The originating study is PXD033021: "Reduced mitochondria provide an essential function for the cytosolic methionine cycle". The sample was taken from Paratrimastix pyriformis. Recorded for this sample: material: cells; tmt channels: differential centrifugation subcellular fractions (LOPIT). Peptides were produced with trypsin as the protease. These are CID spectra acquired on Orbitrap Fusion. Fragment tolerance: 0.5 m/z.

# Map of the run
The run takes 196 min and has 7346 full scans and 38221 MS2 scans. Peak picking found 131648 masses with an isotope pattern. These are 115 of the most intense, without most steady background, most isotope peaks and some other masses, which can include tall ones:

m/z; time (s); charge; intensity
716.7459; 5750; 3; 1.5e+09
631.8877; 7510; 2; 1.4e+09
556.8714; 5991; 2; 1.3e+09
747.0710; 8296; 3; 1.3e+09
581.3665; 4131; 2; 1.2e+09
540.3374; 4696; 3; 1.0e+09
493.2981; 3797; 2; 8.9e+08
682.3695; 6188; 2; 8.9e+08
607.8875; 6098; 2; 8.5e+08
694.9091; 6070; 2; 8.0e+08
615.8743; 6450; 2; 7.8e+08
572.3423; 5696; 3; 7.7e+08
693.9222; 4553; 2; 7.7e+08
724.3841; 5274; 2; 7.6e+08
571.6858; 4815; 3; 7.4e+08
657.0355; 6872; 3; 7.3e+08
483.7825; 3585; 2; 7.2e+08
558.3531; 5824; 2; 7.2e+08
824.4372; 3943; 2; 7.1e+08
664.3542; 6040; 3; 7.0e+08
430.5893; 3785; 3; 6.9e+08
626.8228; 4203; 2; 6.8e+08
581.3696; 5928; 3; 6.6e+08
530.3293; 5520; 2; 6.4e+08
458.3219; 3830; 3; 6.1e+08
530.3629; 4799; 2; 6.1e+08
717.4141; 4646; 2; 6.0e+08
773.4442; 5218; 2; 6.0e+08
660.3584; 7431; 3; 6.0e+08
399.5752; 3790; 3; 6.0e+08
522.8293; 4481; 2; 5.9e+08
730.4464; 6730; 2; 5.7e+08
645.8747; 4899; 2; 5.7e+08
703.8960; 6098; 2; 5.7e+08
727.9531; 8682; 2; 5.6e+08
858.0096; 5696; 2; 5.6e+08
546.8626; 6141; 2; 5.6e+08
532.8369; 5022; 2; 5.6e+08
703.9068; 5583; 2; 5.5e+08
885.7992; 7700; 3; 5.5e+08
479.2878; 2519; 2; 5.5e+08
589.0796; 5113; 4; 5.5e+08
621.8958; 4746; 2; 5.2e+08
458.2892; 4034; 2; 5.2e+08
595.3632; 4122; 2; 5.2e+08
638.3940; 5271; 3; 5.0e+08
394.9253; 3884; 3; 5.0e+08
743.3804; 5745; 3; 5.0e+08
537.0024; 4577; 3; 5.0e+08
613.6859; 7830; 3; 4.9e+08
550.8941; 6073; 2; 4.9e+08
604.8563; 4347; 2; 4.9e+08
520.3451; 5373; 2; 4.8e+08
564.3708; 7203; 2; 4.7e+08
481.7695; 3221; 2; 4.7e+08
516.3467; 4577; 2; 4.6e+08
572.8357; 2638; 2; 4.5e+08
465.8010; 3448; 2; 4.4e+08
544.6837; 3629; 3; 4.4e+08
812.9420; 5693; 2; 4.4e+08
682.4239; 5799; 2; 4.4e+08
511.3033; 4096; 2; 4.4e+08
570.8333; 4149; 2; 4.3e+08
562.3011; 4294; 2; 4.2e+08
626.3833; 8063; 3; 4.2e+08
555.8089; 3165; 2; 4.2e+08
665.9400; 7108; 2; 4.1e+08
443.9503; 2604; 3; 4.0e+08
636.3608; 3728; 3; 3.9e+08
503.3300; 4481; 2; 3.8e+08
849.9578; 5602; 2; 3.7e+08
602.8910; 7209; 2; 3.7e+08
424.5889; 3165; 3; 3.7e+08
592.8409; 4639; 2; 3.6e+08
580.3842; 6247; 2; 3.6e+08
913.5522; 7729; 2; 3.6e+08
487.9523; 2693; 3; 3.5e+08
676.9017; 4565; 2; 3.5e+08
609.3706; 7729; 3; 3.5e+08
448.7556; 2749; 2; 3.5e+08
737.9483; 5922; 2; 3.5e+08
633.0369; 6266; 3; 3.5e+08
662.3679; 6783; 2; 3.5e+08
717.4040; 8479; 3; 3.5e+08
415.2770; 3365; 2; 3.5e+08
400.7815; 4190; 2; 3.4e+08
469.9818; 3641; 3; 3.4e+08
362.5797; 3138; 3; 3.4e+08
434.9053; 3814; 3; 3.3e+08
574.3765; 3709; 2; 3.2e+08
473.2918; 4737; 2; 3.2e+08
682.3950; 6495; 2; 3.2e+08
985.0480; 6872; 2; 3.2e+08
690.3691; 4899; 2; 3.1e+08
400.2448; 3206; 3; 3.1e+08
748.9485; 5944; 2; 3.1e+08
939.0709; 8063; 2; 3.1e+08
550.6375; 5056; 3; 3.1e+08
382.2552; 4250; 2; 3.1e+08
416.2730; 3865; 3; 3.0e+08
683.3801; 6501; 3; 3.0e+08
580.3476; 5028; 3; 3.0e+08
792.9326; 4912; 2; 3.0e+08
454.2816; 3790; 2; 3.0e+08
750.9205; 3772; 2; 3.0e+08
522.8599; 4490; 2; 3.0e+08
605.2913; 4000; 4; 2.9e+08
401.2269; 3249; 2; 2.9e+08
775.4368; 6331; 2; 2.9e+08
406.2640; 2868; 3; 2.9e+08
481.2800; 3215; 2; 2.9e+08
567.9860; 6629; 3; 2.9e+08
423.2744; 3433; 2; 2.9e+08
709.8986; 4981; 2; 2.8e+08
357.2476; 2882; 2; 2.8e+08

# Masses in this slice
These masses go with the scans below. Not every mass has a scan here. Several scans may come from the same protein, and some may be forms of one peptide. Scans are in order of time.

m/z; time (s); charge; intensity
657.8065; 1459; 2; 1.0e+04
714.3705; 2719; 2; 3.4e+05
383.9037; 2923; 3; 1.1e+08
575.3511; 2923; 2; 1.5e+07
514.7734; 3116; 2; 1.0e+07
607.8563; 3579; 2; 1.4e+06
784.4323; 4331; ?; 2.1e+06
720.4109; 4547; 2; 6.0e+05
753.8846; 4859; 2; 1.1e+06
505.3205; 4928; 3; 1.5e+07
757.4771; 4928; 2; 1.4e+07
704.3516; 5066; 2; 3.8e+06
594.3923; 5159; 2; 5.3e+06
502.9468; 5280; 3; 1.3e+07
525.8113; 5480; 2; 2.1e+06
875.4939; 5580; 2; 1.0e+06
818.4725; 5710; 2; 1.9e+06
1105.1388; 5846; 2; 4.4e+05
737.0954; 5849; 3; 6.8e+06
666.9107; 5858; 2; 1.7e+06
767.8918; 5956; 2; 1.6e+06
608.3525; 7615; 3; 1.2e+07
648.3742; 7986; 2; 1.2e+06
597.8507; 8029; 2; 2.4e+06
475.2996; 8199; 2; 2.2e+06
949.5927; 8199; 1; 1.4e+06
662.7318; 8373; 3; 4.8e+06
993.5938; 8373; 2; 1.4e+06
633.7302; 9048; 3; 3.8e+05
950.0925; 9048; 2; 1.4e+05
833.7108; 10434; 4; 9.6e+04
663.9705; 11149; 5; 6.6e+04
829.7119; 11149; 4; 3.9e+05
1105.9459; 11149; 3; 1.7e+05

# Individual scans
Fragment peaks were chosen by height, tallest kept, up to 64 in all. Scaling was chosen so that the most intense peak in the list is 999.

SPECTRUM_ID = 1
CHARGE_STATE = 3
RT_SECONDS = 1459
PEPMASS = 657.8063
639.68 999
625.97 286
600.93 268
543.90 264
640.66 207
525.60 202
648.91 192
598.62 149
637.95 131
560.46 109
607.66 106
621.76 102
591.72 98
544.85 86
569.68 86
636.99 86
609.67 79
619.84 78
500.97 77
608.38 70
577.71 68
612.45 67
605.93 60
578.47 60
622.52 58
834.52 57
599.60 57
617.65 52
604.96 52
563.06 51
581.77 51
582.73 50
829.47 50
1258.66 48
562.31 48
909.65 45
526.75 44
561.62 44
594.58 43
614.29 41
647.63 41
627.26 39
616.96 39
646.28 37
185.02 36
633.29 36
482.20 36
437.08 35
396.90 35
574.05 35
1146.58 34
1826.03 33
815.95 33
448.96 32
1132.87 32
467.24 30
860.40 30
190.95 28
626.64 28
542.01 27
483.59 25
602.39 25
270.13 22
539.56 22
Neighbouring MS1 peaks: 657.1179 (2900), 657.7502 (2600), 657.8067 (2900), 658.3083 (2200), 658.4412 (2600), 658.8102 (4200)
Matched peaks: -
Top candidate: none found

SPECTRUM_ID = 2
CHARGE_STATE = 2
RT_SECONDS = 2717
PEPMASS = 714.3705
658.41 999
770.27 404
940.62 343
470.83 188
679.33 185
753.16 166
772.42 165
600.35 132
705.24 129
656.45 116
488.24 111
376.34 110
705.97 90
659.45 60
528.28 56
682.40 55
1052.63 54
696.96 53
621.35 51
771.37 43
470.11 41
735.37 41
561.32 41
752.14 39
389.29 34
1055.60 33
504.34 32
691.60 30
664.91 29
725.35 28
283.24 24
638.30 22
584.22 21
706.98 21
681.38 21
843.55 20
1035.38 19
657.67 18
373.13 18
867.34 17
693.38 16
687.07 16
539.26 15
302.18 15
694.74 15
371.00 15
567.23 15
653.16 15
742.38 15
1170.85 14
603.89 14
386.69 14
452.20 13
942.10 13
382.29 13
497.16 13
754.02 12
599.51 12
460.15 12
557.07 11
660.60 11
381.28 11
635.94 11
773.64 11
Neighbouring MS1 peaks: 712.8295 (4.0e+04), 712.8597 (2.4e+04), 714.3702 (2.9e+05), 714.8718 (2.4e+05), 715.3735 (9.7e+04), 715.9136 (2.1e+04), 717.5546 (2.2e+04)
Matched peaks:
- y1, 376.34
- y2, 504.34
- y3, 561.32
- y4, 658.41
- y5, 772.42
- y6, 843.55
- y7, 940.62
- y7++, 470.83
- y8, 1055.60
- y8++, 528.28
- y10++, 621.35
- y11++, 664.91
- b5, 488.24
- b7, 656.45
- b8, 770.27
- b11, 1052.63
- b5-H2O, 470.11
- b7-H2O, 638.30
- b8-NH3, 753.16
- parent-H2O++, 705.24
- y4 13C, 659.45
- b8-NH3 13C, 754.02
- b8 13C, 771.37
Top candidate: VSADDPANPGQK(+229.16) (near certain)
From: rRNA 2'-O-methyltransferase fibrillarin (PAPYR_3237, A0ABQ8UQ75)

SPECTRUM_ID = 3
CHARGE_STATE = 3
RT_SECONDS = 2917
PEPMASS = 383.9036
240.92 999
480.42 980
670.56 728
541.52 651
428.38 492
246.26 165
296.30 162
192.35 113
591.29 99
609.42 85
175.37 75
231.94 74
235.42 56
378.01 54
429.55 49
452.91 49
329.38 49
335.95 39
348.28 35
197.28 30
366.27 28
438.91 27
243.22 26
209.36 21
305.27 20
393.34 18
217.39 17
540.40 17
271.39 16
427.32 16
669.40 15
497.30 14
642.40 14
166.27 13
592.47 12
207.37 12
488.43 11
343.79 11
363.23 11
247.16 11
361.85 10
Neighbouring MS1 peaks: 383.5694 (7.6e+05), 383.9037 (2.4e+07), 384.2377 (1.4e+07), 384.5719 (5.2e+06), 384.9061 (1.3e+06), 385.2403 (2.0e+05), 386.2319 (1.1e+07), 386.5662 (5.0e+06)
Matched peaks:
- y1, 175.37
- y2, 246.26
- y3++, 192.35
- y4, 480.42
- y4++, 240.92
- y5, 609.42
- y5++, 305.27
- b1, 329.38
- b2, 428.38
- b3, 541.52
- b4, 670.56
- b4++, 335.95
- b6++, 452.91
- y3-NH3, 366.27
- y5-H2O++, 296.30
- parent-H2O+++, 378.01
- b2 13C, 429.55
Top candidate: (+229.16)-VVIEPHAR (near certain)
From: rRNA 2'-O-methyltransferase fibrillarin (PAPYR_3237, A0ABQ8UQ75)

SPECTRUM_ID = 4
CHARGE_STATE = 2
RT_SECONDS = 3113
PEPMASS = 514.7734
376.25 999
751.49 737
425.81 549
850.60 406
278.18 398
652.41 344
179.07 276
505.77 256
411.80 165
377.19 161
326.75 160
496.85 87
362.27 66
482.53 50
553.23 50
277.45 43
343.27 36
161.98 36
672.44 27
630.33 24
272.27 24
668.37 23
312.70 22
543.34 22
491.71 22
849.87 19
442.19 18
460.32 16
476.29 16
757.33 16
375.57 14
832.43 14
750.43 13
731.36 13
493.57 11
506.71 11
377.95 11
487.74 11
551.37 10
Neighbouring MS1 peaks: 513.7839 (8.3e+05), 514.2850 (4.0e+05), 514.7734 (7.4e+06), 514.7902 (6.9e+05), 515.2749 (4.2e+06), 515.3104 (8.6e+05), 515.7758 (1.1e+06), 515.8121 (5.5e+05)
Matched peaks:
- y1, 179.07
- y2, 278.18
- y3, 377.19
- b3, 553.23
- b4, 652.41
- b4++, 326.75
- b5, 751.49
- b5++, 376.25
- b6, 850.60
- b6++, 425.81
- y1-NH3, 161.98
- parent-H2O++, 505.77
Top candidate: (+229.16)-DHAVVVC(+57.02) (near certain)
From: rRNA 2'-O-methyltransferase fibrillarin (PAPYR_3237, A0ABQ8UQ75)

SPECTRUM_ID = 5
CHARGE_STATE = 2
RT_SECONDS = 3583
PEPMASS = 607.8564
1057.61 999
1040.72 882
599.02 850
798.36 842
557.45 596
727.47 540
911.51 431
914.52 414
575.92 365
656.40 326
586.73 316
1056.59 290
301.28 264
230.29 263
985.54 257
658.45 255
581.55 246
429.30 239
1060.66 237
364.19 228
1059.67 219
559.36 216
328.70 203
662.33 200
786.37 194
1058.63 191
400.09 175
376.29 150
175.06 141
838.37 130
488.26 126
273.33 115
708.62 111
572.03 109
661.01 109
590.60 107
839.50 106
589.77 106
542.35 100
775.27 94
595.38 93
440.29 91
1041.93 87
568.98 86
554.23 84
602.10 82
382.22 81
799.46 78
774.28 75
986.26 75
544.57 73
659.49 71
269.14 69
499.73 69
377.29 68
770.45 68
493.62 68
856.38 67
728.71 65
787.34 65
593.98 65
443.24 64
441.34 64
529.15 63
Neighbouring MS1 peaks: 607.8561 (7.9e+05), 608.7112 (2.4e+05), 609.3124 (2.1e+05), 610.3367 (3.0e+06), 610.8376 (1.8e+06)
Matched peaks:
- y1, 175.06
- y4, 488.26
- y5, 559.36
- y6, 658.45
- y7, 786.37
- y8, 914.52
- b1, 301.28
- b2, 429.30
- b3, 557.45
- b4, 656.40
- b5, 727.47
- b6, 798.36
- b7, 911.51
- b8, 1040.72
- y5-NH3, 542.35
- a1, 273.33
- a6, 770.45
- parent-H2O++, 599.02
- y6 13C, 659.49
- y7 13C, 787.34
- b6 13C, 799.46
Top candidate: (+229.16)-AQQVAALER (near certain)
From: Uncharacterized protein (PAPYR_5622, A0ABQ8UIM9)

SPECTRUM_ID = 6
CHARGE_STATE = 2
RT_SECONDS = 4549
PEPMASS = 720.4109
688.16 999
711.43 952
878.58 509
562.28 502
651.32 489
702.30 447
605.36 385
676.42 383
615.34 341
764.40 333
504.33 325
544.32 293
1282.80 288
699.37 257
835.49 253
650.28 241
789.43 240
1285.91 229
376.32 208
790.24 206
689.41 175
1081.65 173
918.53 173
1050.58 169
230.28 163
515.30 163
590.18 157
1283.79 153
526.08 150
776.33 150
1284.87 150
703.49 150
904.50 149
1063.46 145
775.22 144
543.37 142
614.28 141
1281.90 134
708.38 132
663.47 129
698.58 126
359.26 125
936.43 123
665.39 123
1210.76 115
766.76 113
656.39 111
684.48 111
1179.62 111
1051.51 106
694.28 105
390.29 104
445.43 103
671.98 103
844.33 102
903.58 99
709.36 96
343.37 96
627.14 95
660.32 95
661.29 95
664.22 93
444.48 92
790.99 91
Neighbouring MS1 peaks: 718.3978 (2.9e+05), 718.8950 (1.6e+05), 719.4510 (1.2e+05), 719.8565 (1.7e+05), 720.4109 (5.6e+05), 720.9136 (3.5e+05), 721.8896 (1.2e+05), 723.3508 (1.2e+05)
Matched peaks:
- y1, 376.32
- y3, 504.33
- y4, 605.36
- y5, 676.42
- y6, 789.43
- y7, 918.53
- y8, 1081.65
- b3, 651.32
- b4, 764.40
- b5, 835.49
- b6, 936.43
- b1 or y1-NH3, 359.26
- parent-H2O++, 711.43
Top candidate: (+229.16)-EYELATGAK(+229.16) (near certain)
From: ISWI chromatin-remodeling complex ATPase CHR17 (PAPYR_5612, A0ABQ8UHC0)

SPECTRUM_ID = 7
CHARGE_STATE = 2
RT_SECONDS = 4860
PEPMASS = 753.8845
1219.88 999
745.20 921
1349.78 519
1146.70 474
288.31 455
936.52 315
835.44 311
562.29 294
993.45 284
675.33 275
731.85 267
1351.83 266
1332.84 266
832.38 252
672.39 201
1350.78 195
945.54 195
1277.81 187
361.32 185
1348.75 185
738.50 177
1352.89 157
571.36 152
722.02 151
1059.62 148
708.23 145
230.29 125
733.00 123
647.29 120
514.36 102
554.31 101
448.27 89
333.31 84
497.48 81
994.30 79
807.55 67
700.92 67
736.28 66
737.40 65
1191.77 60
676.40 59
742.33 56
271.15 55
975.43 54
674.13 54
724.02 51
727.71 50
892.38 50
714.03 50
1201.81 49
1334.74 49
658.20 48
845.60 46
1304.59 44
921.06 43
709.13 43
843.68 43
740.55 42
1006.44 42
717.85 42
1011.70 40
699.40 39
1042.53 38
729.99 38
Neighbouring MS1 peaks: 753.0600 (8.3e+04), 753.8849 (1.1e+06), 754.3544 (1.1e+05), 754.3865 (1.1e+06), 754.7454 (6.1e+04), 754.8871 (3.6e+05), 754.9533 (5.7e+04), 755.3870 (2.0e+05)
Matched peaks:
- y2, 288.31
- y4, 514.36
- y5, 571.36
- y6, 672.39
- y7, 832.38
- y8, 945.54
- y9, 1059.62
- y10, 1146.70
- b1, 361.32
- b2, 448.27
- b3, 562.29
- b4, 675.33
- b5, 835.44
- b6, 936.52
- b7, 993.45
- b9, 1219.88
- b10, 1332.84
- y2-NH3, 271.15
- y5-NH3, 554.31
- y9-NH3, 1042.53
- b4-NH3, 658.20
- b7-H2O, 975.43
- b9-H2O, 1201.81
- a1, 333.31
- a4, 647.29
- a5, 807.55
- parent-H2O++, 745.20
- b4 13C, 676.40
- b7 13C, 994.30
Top candidate: (+229.16)-MSNLC(+57.02)TGPELR (near certain)
From: Uncharacterized protein (PAPYR_5622, A0ABQ8UIM9)

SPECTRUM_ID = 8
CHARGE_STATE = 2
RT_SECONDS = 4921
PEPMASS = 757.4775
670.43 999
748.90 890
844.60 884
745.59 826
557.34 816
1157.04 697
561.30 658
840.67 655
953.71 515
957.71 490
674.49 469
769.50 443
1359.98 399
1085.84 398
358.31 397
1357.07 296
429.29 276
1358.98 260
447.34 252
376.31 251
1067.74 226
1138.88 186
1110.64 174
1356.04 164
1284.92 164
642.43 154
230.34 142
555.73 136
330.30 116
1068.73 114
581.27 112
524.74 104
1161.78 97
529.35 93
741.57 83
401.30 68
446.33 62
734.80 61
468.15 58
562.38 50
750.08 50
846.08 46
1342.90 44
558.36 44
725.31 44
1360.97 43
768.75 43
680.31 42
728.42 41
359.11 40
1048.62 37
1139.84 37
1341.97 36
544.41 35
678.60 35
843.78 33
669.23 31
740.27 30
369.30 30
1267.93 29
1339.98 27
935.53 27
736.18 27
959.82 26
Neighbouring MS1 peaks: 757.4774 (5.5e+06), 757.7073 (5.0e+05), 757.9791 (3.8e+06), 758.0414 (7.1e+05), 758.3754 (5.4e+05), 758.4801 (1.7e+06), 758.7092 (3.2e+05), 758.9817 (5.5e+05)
Matched peaks:
- y1, 376.31
- y2, 447.34
- y3, 561.30
- y4, 674.49
- y5, 745.59
- y6, 844.60
- y7, 957.71
- y8, 1085.84
- b1, 358.31
- b2, 429.29
- b3, 557.34
- b4, 670.43
- b5, 769.50
- b6, 840.67
- b7, 953.71
- b8, 1067.74
- b9, 1138.88
- y3-NH3, 544.41
- y5-NH3, 728.42
- b7-H2O, 935.53
- a1, 330.30
- a2, 401.30
- a3, 529.35
- a4, 642.43
- a5, 741.57
- parent-H2O++, 748.90
- b3 13C, 558.36
- y3 13C, 562.38
Top candidate: (+229.16)-QAQIVAINAK(+229.16) (near certain)
From: rRNA 2'-O-methyltransferase fibrillarin (PAPYR_3237, A0ABQ8UQ75)

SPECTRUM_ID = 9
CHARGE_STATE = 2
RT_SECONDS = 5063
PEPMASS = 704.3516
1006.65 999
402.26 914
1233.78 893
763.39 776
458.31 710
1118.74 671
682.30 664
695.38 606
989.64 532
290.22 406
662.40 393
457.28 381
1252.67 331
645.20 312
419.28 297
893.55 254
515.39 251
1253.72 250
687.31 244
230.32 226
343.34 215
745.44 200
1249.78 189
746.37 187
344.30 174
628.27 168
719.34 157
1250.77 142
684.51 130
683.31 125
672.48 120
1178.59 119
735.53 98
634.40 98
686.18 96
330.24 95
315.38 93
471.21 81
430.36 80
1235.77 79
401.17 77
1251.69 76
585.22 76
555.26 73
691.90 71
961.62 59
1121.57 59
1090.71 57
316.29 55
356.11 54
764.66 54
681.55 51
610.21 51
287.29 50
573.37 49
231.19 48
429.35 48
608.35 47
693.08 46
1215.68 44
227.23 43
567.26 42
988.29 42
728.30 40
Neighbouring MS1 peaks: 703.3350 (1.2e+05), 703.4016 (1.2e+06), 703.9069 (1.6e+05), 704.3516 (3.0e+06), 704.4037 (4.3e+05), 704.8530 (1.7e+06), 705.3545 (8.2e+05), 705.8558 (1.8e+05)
Matched peaks:
- y2, 290.22
- y3, 419.28
- y5, 645.20
- y7, 893.55
- y8, 1006.65
- y9, 1121.57
- b1, 287.29
- b2, 402.26
- b3, 515.39
- b4, 662.40
- b5, 763.39
- b7, 989.64
- b8, 1118.74
- b9, 1233.78
- y3-H2O, 401.17
- y5-NH3, 628.27
- y6-H2O, 728.30
- b5-H2O, 745.44
- b9-H2O, 1215.68
- a4, 634.40
- a5, 735.53
- a7, 961.62
- a8, 1090.71
- parent-H2O++, 695.38
Top candidate: (+229.16)-GDLFTPEEDR (near certain)
From: ISWI chromatin-remodeling complex ATPase CHR17 (PAPYR_5612, A0ABQ8UHC0)

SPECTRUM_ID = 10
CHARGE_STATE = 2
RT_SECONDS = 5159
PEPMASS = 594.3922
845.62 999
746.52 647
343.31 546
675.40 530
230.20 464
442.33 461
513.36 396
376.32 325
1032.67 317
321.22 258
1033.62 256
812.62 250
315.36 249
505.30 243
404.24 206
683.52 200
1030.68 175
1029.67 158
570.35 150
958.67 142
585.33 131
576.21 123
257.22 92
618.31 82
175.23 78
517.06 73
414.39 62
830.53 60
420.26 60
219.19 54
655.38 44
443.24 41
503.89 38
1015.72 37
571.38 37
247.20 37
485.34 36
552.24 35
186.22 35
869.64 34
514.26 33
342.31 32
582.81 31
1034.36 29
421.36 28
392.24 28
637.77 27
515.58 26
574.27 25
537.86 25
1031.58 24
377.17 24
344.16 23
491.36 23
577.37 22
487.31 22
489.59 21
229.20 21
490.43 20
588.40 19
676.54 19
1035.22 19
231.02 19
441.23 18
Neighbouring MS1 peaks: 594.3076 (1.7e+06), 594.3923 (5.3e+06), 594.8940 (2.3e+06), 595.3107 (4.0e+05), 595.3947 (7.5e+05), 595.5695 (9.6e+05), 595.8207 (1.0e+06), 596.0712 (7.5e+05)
Matched peaks:
- y1, 376.32
- y2, 505.30
- y3, 618.31
- y4, 675.40
- y5, 746.52
- y6, 845.62
- b1, 343.31
- b2, 442.33
- b3, 513.36
- b4, 570.35
- b5, 683.52
- b6, 812.62
- y2-H2O, 487.31
- a1, 315.36
- a2, 414.39
- a3, 485.34
- parent-H2O++, 585.33
- y1 13C, 377.17
- b2 13C, 443.24
- b3 13C, 514.26
- b4 13C, 571.38
- y4 13C, 676.54
Top candidate: (+229.16)-IVAGIEK(+229.16) (near certain)
From: ISWI chromatin-remodeling complex ATPase CHR17 (PAPYR_5612, A0ABQ8UHC0)

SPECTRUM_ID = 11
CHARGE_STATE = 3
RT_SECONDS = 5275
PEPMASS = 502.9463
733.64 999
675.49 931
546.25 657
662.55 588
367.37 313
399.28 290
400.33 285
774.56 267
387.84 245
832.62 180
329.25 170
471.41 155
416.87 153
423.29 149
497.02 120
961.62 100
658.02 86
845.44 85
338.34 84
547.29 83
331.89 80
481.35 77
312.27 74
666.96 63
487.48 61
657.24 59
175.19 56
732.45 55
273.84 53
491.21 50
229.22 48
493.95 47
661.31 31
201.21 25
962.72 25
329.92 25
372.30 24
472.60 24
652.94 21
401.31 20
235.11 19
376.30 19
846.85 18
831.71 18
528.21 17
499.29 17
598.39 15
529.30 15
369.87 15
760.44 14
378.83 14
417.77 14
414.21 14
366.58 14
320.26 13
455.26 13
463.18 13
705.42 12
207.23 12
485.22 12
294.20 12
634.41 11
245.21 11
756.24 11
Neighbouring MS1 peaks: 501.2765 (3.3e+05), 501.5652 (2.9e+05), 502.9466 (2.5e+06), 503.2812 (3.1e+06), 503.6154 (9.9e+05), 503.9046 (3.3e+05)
Matched peaks:
- y1, 175.19
- y2, 312.27
- y3, 399.28
- y4, 546.25
- y4++, 273.84
- y5, 675.49
- y5++, 338.34
- y6, 774.56
- y6++, 387.84
- y7, 845.44
- y7++, 423.29
- b4, 662.55
- b5, 733.64
- b5++, 367.37
- b6, 832.62
- b6++, 416.87
- b7, 961.62
- b10++, 666.96
- y5-H2O++, 329.25
- b10-H2O++, 658.02
- a2, 372.30
- a3, 471.41
- parent-H2O+++, 497.02
- y4 13C, 547.29
- b7 13C, 962.72
Top candidate: (+229.16)-GLVYAVEFSHR (near certain)
From: rRNA 2'-O-methyltransferase fibrillarin (PAPYR_3237, A0ABQ8UQ75)

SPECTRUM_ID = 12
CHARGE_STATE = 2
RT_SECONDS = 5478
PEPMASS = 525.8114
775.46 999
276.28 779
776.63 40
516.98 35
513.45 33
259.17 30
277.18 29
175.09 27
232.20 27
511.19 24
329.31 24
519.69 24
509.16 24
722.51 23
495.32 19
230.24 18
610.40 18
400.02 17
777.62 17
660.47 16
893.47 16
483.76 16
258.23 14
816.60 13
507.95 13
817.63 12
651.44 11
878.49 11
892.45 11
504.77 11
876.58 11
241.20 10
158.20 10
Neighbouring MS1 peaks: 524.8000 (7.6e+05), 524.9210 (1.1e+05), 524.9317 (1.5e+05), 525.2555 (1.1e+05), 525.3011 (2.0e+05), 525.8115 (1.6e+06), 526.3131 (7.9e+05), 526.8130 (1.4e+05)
Matched peaks:
- y1, 175.09
- y2, 276.28
- y6, 722.51
- b1, 329.31
- b3, 513.45
- b5, 775.46
- y2-NH3, 259.17
- parent-H2O++, 516.98
- b5 13C, 776.63
Top candidate: (+229.16)-VALFDTR (near certain)
From: CN hydrolase domain-containing protein (PAPYR_8887, A0ABQ8U9Q8)

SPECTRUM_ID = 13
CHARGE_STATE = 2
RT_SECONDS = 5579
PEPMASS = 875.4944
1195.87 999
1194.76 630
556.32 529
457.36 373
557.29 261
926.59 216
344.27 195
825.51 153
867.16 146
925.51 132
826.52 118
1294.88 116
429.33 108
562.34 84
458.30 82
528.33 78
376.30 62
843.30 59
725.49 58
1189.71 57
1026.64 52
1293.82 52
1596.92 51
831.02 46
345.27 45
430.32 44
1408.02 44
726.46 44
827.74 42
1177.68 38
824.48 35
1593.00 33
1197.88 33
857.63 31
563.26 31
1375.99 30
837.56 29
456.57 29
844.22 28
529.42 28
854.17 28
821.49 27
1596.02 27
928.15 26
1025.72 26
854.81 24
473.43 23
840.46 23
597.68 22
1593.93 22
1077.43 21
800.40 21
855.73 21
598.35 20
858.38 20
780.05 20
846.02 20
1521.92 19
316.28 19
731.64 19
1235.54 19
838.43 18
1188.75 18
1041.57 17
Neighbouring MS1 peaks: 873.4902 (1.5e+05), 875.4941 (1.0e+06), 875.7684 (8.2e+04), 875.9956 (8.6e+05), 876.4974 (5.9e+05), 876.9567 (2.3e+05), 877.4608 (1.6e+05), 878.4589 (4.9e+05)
Matched peaks:
- y1, 376.30
- y3, 562.34
- y4, 725.49
- y5, 824.48
- y6, 925.51
- y9, 1194.76
- y10, 1293.82
- b1, 344.27
- b2, 457.36
- b3, 556.32
- b6, 825.51
- b7, 926.59
- b8, 1025.72
- b9, 1188.75
- y9-NH3, 1177.68
- a1, 316.28
- a2, 429.33
- a3, 528.33
- b2 13C, 458.30
- b3 13C, 557.29
- y3 13C, 563.26
Top candidate: (+229.16)-NLVPGDTVYGEK(+229.16) (near certain)
From: rRNA 2'-O-methyltransferase fibrillarin (PAPYR_3237, A0ABQ8UQ75)

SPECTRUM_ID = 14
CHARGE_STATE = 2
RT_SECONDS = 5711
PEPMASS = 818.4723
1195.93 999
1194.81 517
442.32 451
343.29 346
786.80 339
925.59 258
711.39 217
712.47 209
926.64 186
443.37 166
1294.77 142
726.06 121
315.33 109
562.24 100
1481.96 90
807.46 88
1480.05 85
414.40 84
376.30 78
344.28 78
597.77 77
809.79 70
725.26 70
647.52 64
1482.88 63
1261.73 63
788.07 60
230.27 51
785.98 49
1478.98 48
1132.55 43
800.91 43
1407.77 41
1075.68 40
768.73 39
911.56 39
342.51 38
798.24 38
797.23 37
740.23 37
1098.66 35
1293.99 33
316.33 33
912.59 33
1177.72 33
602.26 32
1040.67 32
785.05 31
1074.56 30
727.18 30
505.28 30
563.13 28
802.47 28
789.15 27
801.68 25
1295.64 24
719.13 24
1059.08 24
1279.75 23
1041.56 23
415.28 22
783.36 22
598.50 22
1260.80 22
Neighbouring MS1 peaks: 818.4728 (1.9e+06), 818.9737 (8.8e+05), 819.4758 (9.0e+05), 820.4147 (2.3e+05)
Relative to scan 13, the neutral mass is about 114.04 Da lighter. Shared peaks include that scan's y1, y3, y4, y6 and y9. Shifted by that mass: scan 13's b2 to 343.29 (b1 here), b3 to 442.32 (b2 here), b6 to 711.39 (b5 here), b8 to 911.56 (b7 here), b9 to 1074.56 (b8 here).
Matched peaks:
- y1, 376.30
- y2, 505.28
- y3, 562.24
- y4, 725.26
- y6, 925.59
- y7, 1040.67
- y9, 1194.81
- y10++, 647.52
- b1, 343.29
- b2, 442.32
- b5, 711.39
- b7, 911.56
- b8, 1074.56
- b10, 1260.80
- y5-NH3, 807.46
- a1, 315.33
- a2, 414.40
- b2 13C, 443.37
- y3 13C, 563.13
- y6 13C, 926.64
- y7 13C, 1041.56
Top candidate: (+229.16)-LVPGDTVYGEK(+229.16) (near certain)
From: rRNA 2'-O-methyltransferase fibrillarin (PAPYR_3237, A0ABQ8UQ75)

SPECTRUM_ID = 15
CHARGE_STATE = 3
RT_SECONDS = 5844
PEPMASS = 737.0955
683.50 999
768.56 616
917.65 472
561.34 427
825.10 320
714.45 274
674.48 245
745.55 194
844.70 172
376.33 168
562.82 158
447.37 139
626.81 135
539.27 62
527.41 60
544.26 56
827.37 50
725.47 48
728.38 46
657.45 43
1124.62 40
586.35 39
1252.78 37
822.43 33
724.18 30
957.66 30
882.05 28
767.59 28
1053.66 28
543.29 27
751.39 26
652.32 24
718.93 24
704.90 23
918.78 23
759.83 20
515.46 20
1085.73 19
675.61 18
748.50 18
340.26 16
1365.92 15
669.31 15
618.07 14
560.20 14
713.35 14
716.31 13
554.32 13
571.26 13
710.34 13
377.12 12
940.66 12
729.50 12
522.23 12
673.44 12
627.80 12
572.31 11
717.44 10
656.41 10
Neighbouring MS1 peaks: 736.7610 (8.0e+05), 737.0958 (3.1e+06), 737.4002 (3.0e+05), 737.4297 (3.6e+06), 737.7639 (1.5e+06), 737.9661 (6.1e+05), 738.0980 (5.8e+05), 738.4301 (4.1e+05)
Compared with scan 8, this peptide measures about 695.32 Da heavier. The peaks in common include that scan's y1, y2, y3, y4, y5, y6, y7 and y8. Moved by the same mass: that scan's b1 to 1053.66 (b8 here), b2 to 1124.62 (b9 here), b3 to 1252.78 (b10 here).
Matched peaks:
- y1, 376.33
- y2, 447.37
- y3, 561.34
- y4, 674.48
- y5, 745.55
- y6, 844.70
- y7, 957.66
- y8, 1085.73
- b4, 586.35
- b5, 714.45
- b8, 1053.66
- b8++, 527.41
- b9, 1124.62
- b9++, 562.82
- b10, 1252.78
- b10++, 626.81
- b11++, 683.50
- b13++, 768.56
- b14++, 825.10
- b15++, 882.05
- b16++, 917.65
- y4-NH3, 657.45
- b12-H2O++, 724.18
- y4 13C, 675.61
Top candidate: (+229.16)-ADVAQPNQAQIVAINAK(+229.16) (near certain)
From: rRNA 2'-O-methyltransferase fibrillarin (PAPYR_3237, A0ABQ8UQ75)

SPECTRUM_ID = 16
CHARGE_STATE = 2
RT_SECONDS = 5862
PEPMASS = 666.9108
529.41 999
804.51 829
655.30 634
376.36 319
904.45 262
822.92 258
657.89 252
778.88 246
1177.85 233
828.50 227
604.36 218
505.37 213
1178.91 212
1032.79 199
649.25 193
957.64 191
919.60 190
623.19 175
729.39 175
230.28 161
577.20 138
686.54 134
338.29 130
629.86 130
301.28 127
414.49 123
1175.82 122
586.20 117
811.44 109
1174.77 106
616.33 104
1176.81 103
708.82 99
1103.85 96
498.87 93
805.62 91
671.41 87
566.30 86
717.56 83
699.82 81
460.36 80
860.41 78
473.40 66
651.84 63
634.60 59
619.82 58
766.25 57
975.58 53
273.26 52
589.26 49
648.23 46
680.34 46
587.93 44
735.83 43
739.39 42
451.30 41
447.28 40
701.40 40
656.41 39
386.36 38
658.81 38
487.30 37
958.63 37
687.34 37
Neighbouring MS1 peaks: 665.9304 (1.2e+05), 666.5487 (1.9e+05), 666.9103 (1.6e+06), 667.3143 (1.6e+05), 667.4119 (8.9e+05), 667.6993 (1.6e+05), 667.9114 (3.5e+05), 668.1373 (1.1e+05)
Matched peaks:
- y1, 376.36
- y2, 505.37
- y3, 604.36
- y4, 717.56
- y5, 804.51
- y6, 919.60
- y6++, 460.36
- y7, 1032.79
- b1, 301.28
- b2, 414.49
- b3, 529.41
- b4, 616.33
- b5, 729.39
- b6, 828.50
- b7, 957.64
- y2-H2O, 487.30
- y6-H2O++, 451.30
- a1, 273.26
- a2, 386.36
- parent-H2O++, 657.89
- y5 13C, 805.62
- b7 13C, 958.63
Top candidate: (+229.16)-ALDSLVEK(+229.16) (near certain)
From: ISWI chromatin-remodeling complex ATPase CHR17 (PAPYR_5612, A0ABQ8UHC0)

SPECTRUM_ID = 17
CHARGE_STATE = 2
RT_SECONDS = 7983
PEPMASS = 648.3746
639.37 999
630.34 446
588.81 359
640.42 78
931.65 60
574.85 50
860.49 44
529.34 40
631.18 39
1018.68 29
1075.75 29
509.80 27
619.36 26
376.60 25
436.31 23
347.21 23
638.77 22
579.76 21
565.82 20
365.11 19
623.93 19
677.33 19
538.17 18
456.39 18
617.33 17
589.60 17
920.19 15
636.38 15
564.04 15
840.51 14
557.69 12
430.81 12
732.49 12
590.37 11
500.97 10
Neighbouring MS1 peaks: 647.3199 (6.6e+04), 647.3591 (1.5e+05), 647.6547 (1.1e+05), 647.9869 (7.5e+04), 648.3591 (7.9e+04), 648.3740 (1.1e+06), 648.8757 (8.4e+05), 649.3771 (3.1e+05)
Matched peaks:
- y5, 436.31
- b3, 619.36
- b6, 860.49
- b7, 931.65
- b8, 1018.68
- b9, 1075.75
- y4-H2O, 347.21
- parent-H2O++, 639.37
Top candidate: (+229.16)-LLYLGAASGTT (near certain)
From: rRNA 2'-O-methyltransferase fibrillarin (PAPYR_3237, A0ABQ8UQ75)

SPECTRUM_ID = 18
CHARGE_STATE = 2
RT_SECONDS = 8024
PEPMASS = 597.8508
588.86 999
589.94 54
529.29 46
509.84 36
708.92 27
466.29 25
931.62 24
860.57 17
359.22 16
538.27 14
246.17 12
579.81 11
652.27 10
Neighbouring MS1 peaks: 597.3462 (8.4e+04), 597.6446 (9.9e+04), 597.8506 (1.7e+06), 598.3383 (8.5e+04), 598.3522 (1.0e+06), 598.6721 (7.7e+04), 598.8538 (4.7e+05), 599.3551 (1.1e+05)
Matched peaks:
- b6, 860.57
- b7, 931.62
- parent-H2O++, 588.86
Top candidate: (+229.16)-LLYLGAASGT (toss-up)
From: rRNA 2'-O-methyltransferase fibrillarin (PAPYR_3237, A0ABQ8UQ75), if the peptide is right

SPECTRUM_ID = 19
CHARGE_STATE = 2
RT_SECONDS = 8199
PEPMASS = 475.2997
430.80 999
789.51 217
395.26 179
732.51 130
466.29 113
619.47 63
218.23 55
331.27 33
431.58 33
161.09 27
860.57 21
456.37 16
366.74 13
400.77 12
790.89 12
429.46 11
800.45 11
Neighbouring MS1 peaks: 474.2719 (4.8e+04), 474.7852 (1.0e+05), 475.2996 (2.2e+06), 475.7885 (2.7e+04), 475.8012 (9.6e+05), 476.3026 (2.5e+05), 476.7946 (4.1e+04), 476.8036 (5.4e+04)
Matched peaks:
- y2, 161.09
- y3, 218.23
- y4, 331.27
- b2, 456.37
- b3, 619.47
- b4, 732.51
- b5, 789.51
- b6, 860.57
- parent-H2O++, 466.29
Top candidate: (+229.16)-LLYLGAA (near certain)
From: rRNA 2'-O-methyltransferase fibrillarin (PAPYR_3237, A0ABQ8UQ75)

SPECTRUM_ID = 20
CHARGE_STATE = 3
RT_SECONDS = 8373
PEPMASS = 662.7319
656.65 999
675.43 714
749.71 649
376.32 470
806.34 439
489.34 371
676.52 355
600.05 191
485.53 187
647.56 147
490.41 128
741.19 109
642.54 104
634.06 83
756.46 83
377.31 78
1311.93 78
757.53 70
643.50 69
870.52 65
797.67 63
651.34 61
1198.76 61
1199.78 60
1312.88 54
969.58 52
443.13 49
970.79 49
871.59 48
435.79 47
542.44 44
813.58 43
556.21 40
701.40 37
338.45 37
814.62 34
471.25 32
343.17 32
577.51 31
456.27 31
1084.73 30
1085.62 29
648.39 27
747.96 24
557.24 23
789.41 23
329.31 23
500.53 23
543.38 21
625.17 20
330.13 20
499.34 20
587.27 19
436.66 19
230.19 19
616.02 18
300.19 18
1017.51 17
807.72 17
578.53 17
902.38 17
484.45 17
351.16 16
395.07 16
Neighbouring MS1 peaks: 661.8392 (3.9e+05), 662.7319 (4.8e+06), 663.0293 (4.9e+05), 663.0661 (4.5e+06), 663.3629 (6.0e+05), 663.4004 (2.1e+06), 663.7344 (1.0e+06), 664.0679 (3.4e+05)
Matched peaks:
- y1, 376.32
- y2, 489.34
- y3, 675.43
- b1, 343.17
- b3, 471.25
- b4, 542.44
- b6, 756.46
- b8, 870.52
- b8++, 435.79
- b9, 969.58
- b9++, 485.53
- b10, 1084.73
- b11, 1198.76
- b11++, 600.05
- b13++, 749.71
- b14++, 806.34
- b12-H2O++, 647.56
- y1 13C, 377.31
- y2 13C, 490.41
- b4 13C, 543.38
- y3 13C, 676.52
Top candidate: (+229.16)-LGAATLGGVDNIWIK(+229.16) (near certain)
From: rRNA 2'-O-methyltransferase fibrillarin (PAPYR_3237, A0ABQ8UQ75)

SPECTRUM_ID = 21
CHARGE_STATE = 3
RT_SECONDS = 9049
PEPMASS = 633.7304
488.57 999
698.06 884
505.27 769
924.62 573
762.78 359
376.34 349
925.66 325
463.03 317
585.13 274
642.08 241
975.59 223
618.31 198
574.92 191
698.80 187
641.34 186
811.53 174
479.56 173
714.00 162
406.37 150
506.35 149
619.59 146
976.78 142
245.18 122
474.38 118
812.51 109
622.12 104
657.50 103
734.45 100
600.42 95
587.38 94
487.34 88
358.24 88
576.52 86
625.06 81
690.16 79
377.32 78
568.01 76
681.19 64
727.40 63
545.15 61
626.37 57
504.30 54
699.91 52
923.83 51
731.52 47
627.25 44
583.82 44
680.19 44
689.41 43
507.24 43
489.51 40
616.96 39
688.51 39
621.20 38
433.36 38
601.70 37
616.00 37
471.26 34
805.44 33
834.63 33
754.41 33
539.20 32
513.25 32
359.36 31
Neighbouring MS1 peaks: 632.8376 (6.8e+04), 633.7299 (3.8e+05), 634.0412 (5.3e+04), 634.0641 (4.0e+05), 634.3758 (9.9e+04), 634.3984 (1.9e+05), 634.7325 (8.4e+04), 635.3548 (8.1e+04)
Matched peaks:
- y1, 376.34
- y2, 505.27
- y3, 618.31
- y4, 731.52
- y6, 975.59
- y6++, 488.57
- b3, 513.25
- b4, 626.37
- b6, 811.53
- b6++, 406.37
- b7, 924.62
- b7++, 463.03
- b9++, 585.13
- b10++, 641.34
- b11++, 698.06
- b12++, 762.78
- y1-H2O, 358.24
- y2-H2O, 487.34
- y3-H2O, 600.42
- y11-H2O++, 734.45
- y1-H2O 13C, 359.36
- y1 13C, 377.32
- y2 13C, 506.35
- b6 13C, 812.51
- b7 13C, 925.66
- y6 13C, 976.78
Top candidate: (+229.16)-AIVIANLPM(+15.99)LLEK(+229.16) (near certain)
From: Uncharacterized protein (PAPYR_10844, A0ABQ8U513)

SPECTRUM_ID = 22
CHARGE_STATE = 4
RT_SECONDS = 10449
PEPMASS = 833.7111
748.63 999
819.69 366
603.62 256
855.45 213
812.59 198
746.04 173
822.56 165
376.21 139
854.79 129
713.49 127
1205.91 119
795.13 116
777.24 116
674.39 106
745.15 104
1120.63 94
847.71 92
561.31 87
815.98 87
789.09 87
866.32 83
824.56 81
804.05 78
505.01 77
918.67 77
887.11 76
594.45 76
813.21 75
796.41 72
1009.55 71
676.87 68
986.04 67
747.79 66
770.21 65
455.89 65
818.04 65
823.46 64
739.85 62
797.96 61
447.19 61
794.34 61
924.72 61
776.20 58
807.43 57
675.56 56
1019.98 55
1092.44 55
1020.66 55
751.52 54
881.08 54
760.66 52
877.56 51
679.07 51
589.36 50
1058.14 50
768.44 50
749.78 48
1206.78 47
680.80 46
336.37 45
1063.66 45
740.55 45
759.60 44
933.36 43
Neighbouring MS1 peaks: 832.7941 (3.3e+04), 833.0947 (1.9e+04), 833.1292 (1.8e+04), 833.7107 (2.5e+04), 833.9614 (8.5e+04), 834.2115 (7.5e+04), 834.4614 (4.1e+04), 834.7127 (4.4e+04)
Relative to scan 15, the neutral mass is about 1122.55 Da heavier. Shared peaks include scan 15's y1, y2, y3 and y4.
Matched peaks:
- y1, 376.21
- y2, 447.19
- y3, 561.31
- y4, 674.39
- y12++, 748.63
- y13++, 812.59
- y14++, 847.71
- y19++, 1120.63
- b3, 589.36
- b5, 777.24
- b8, 1092.44
- b13++, 819.69
- b14++, 854.79
- y4 13C, 675.56
Top candidate: (+229.16)-M(+15.99)LVGMVDTIFADVAQPNQAQIVAINAK(+229.16) (likely) / (+229.16)-MLVGM(+15.99)VDTIFADVAQPNQAQIVAINAK(+229.16) (long shot)
From: rRNA 2'-O-methyltransferase fibrillarin (PAPYR_3237, A0ABQ8UQ75)

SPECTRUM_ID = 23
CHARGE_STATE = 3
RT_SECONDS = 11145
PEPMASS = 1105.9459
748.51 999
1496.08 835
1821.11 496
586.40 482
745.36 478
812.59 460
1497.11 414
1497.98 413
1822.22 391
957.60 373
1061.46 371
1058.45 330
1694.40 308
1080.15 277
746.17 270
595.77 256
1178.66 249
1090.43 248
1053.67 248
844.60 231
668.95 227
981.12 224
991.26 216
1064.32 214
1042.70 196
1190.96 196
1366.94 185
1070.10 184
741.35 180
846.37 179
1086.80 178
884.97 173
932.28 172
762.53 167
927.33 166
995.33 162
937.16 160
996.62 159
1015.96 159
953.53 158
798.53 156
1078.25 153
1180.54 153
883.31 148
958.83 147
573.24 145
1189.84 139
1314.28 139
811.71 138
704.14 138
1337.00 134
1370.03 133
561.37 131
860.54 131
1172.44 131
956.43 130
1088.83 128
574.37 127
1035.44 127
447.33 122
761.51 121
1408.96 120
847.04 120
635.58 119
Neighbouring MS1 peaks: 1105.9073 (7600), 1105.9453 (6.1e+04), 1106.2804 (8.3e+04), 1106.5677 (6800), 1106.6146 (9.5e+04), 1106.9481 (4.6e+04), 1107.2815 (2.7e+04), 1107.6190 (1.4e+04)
Against scan 15, this peptide measures about 1106.55 Da heavier. Shared peaks include scan 15's y2, y3, y5, y6 and y7. Moved by the same mass, divided by the ion's charge: that scan's b5 to 1821.11 (b15 here), b10++ to 1180.54 (b20++ here).
Matched peaks:
- y2, 447.33
- y3, 561.37
- y5, 745.36
- y6, 844.60
- y7, 957.60
- y12, 1496.08
- y12++, 748.51
- y13++, 812.59
- y18++, 1064.32
- b3, 573.24
- b5, 761.51
- b6, 860.54
- b9, 1189.84
- b13++, 811.71
- b14++, 847.04
- b15, 1821.11
- b20++, 1180.54
- y5 13C, 746.17
- y12 13C, 1497.11
- b15 13C, 1822.22
Top candidate: (+229.16)-MLVGMVDTIFADVAQPNQAQIVAINAK(+229.16) (very likely)
From: rRNA 2'-O-methyltransferase fibrillarin (PAPYR_3237, A0ABQ8UQ75)

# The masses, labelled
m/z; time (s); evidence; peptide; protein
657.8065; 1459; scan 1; no label; -
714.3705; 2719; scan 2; VSADDPANPGQK(+229.16); rRNA 2'-O-methyltransferase fibrillarin (A0ABQ8UQ75)
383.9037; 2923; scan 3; (+229.16)-VVIEPHAR; rRNA 2'-O-methyltransferase fibrillarin (A0ABQ8UQ75)
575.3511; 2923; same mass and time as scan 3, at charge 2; (+229.16)-VVIEPHAR; rRNA 2'-O-methyltransferase fibrillarin (A0ABQ8UQ75)
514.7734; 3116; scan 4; (+229.16)-DHAVVVC(+57.02); rRNA 2'-O-methyltransferase fibrillarin (A0ABQ8UQ75)
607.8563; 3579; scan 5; (+229.16)-AQQVAALER; Uncharacterized protein (A0ABQ8UIM9)
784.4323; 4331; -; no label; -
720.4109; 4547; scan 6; (+229.16)-EYELATGAK(+229.16); ISWI chromatin-remodeling complex ATPase CHR17 (A0ABQ8UHC0)
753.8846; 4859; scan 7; (+229.16)-MSNLC(+57.02)TGPELR; Uncharacterized protein (A0ABQ8UIM9)
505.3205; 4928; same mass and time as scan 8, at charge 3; (+229.16)-QAQIVAINAK(+229.16); rRNA 2'-O-methyltransferase fibrillarin (A0ABQ8UQ75)
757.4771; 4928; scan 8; (+229.16)-QAQIVAINAK(+229.16); rRNA 2'-O-methyltransferase fibrillarin (A0ABQ8UQ75)
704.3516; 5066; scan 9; (+229.16)-GDLFTPEEDR; ISWI chromatin-remodeling complex ATPase CHR17 (A0ABQ8UHC0)
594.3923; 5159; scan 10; (+229.16)-IVAGIEK(+229.16); ISWI chromatin-remodeling complex ATPase CHR17 (A0ABQ8UHC0)
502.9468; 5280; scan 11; (+229.16)-GLVYAVEFSHR; rRNA 2'-O-methyltransferase fibrillarin (A0ABQ8UQ75)
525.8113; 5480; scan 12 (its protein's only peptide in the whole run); (+229.16)-VALFDTR; CN hydrolase domain-containing protein (A0ABQ8U9Q8) (rests on one peptide)
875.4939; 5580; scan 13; (+229.16)-NLVPGDTVYGEK(+229.16); rRNA 2'-O-methyltransferase fibrillarin (A0ABQ8UQ75)
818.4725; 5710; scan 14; (+229.16)-LVPGDTVYGEK(+229.16); rRNA 2'-O-methyltransferase fibrillarin (A0ABQ8UQ75)
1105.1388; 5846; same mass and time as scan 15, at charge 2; (+229.16)-ADVAQPNQAQIVAINAK(+229.16); rRNA 2'-O-methyltransferase fibrillarin (A0ABQ8UQ75)
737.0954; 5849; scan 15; (+229.16)-ADVAQPNQAQIVAINAK(+229.16); rRNA 2'-O-methyltransferase fibrillarin (A0ABQ8UQ75)
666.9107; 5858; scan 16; (+229.16)-ALDSLVEK(+229.16); ISWI chromatin-remodeling complex ATPase CHR17 (A0ABQ8UHC0)
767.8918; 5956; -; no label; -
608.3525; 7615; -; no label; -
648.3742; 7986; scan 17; (+229.16)-LLYLGAASGTT; rRNA 2'-O-methyltransferase fibrillarin (A0ABQ8UQ75)
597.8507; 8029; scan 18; (+229.16)-LLYLGAASGT (uncertain); rRNA 2'-O-methyltransferase fibrillarin (A0ABQ8UQ75), if the peptide is right
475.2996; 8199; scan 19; (+229.16)-LLYLGAA; rRNA 2'-O-methyltransferase fibrillarin (A0ABQ8UQ75)
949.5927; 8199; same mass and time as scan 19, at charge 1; (+229.16)-LLYLGAA; rRNA 2'-O-methyltransferase fibrillarin (A0ABQ8UQ75)
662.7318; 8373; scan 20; (+229.16)-LGAATLGGVDNIWIK(+229.16); rRNA 2'-O-methyltransferase fibrillarin (A0ABQ8UQ75)
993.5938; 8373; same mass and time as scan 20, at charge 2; (+229.16)-LGAATLGGVDNIWIK(+229.16); rRNA 2'-O-methyltransferase fibrillarin (A0ABQ8UQ75)
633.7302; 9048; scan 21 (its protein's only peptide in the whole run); (+229.16)-AIVIANLPM(+15.99)LLEK(+229.16); Uncharacterized protein (A0ABQ8U513) (rests on one peptide)
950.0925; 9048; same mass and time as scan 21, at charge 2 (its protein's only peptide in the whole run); (+229.16)-AIVIANLPM(+15.99)LLEK(+229.16); Uncharacterized protein (A0ABQ8U513) (rests on one peptide)
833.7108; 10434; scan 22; (+229.16)-M(+15.99)LVGMVDTIFADVAQPNQAQIVAINAK(+229.16) (site uncertain); rRNA 2'-O-methyltransferase fibrillarin (A0ABQ8UQ75)
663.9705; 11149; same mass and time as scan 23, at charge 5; (+229.16)-MLVGMVDTIFADVAQPNQAQIVAINAK(+229.16); rRNA 2'-O-methyltransferase fibrillarin (A0ABQ8UQ75)
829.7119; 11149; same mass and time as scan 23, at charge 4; (+229.16)-MLVGMVDTIFADVAQPNQAQIVAINAK(+229.16); rRNA 2'-O-methyltransferase fibrillarin (A0ABQ8UQ75)
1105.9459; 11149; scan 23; (+229.16)-MLVGMVDTIFADVAQPNQAQIVAINAK(+229.16); rRNA 2'-O-methyltransferase fibrillarin (A0ABQ8UQ75)

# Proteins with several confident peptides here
- Scans 2, 3, 4, 8, 11, 13, 14, 15, 17, 19, 20, 22 and 23: 12 peptides of rRNA 2'-O-methyltransferase fibrillarin (PAPYR_3237, A0ABQ8UQ75). These scans cover residues 72-79, 97-108, 110-121, 134-148, 153-163, 175-185, 215-241 and 295-301 of its 317 residues. Scan 18 may belong here too.
- Scans 5 and 7: 2 peptides of Uncharacterized protein (PAPYR_5622, A0ABQ8UIM9). These scans cover residues 126-136 and 608-616 of its 1458 residues.
- Scans 6, 9, 10 and 16: 4 peptides of ISWI chromatin-remodeling complex ATPase CHR17 (PAPYR_5612, A0ABQ8UHC0). These scans cover residues 1083-1089, 1130-1139, 1384-1391 and 1550-1558 of its 1592 residues.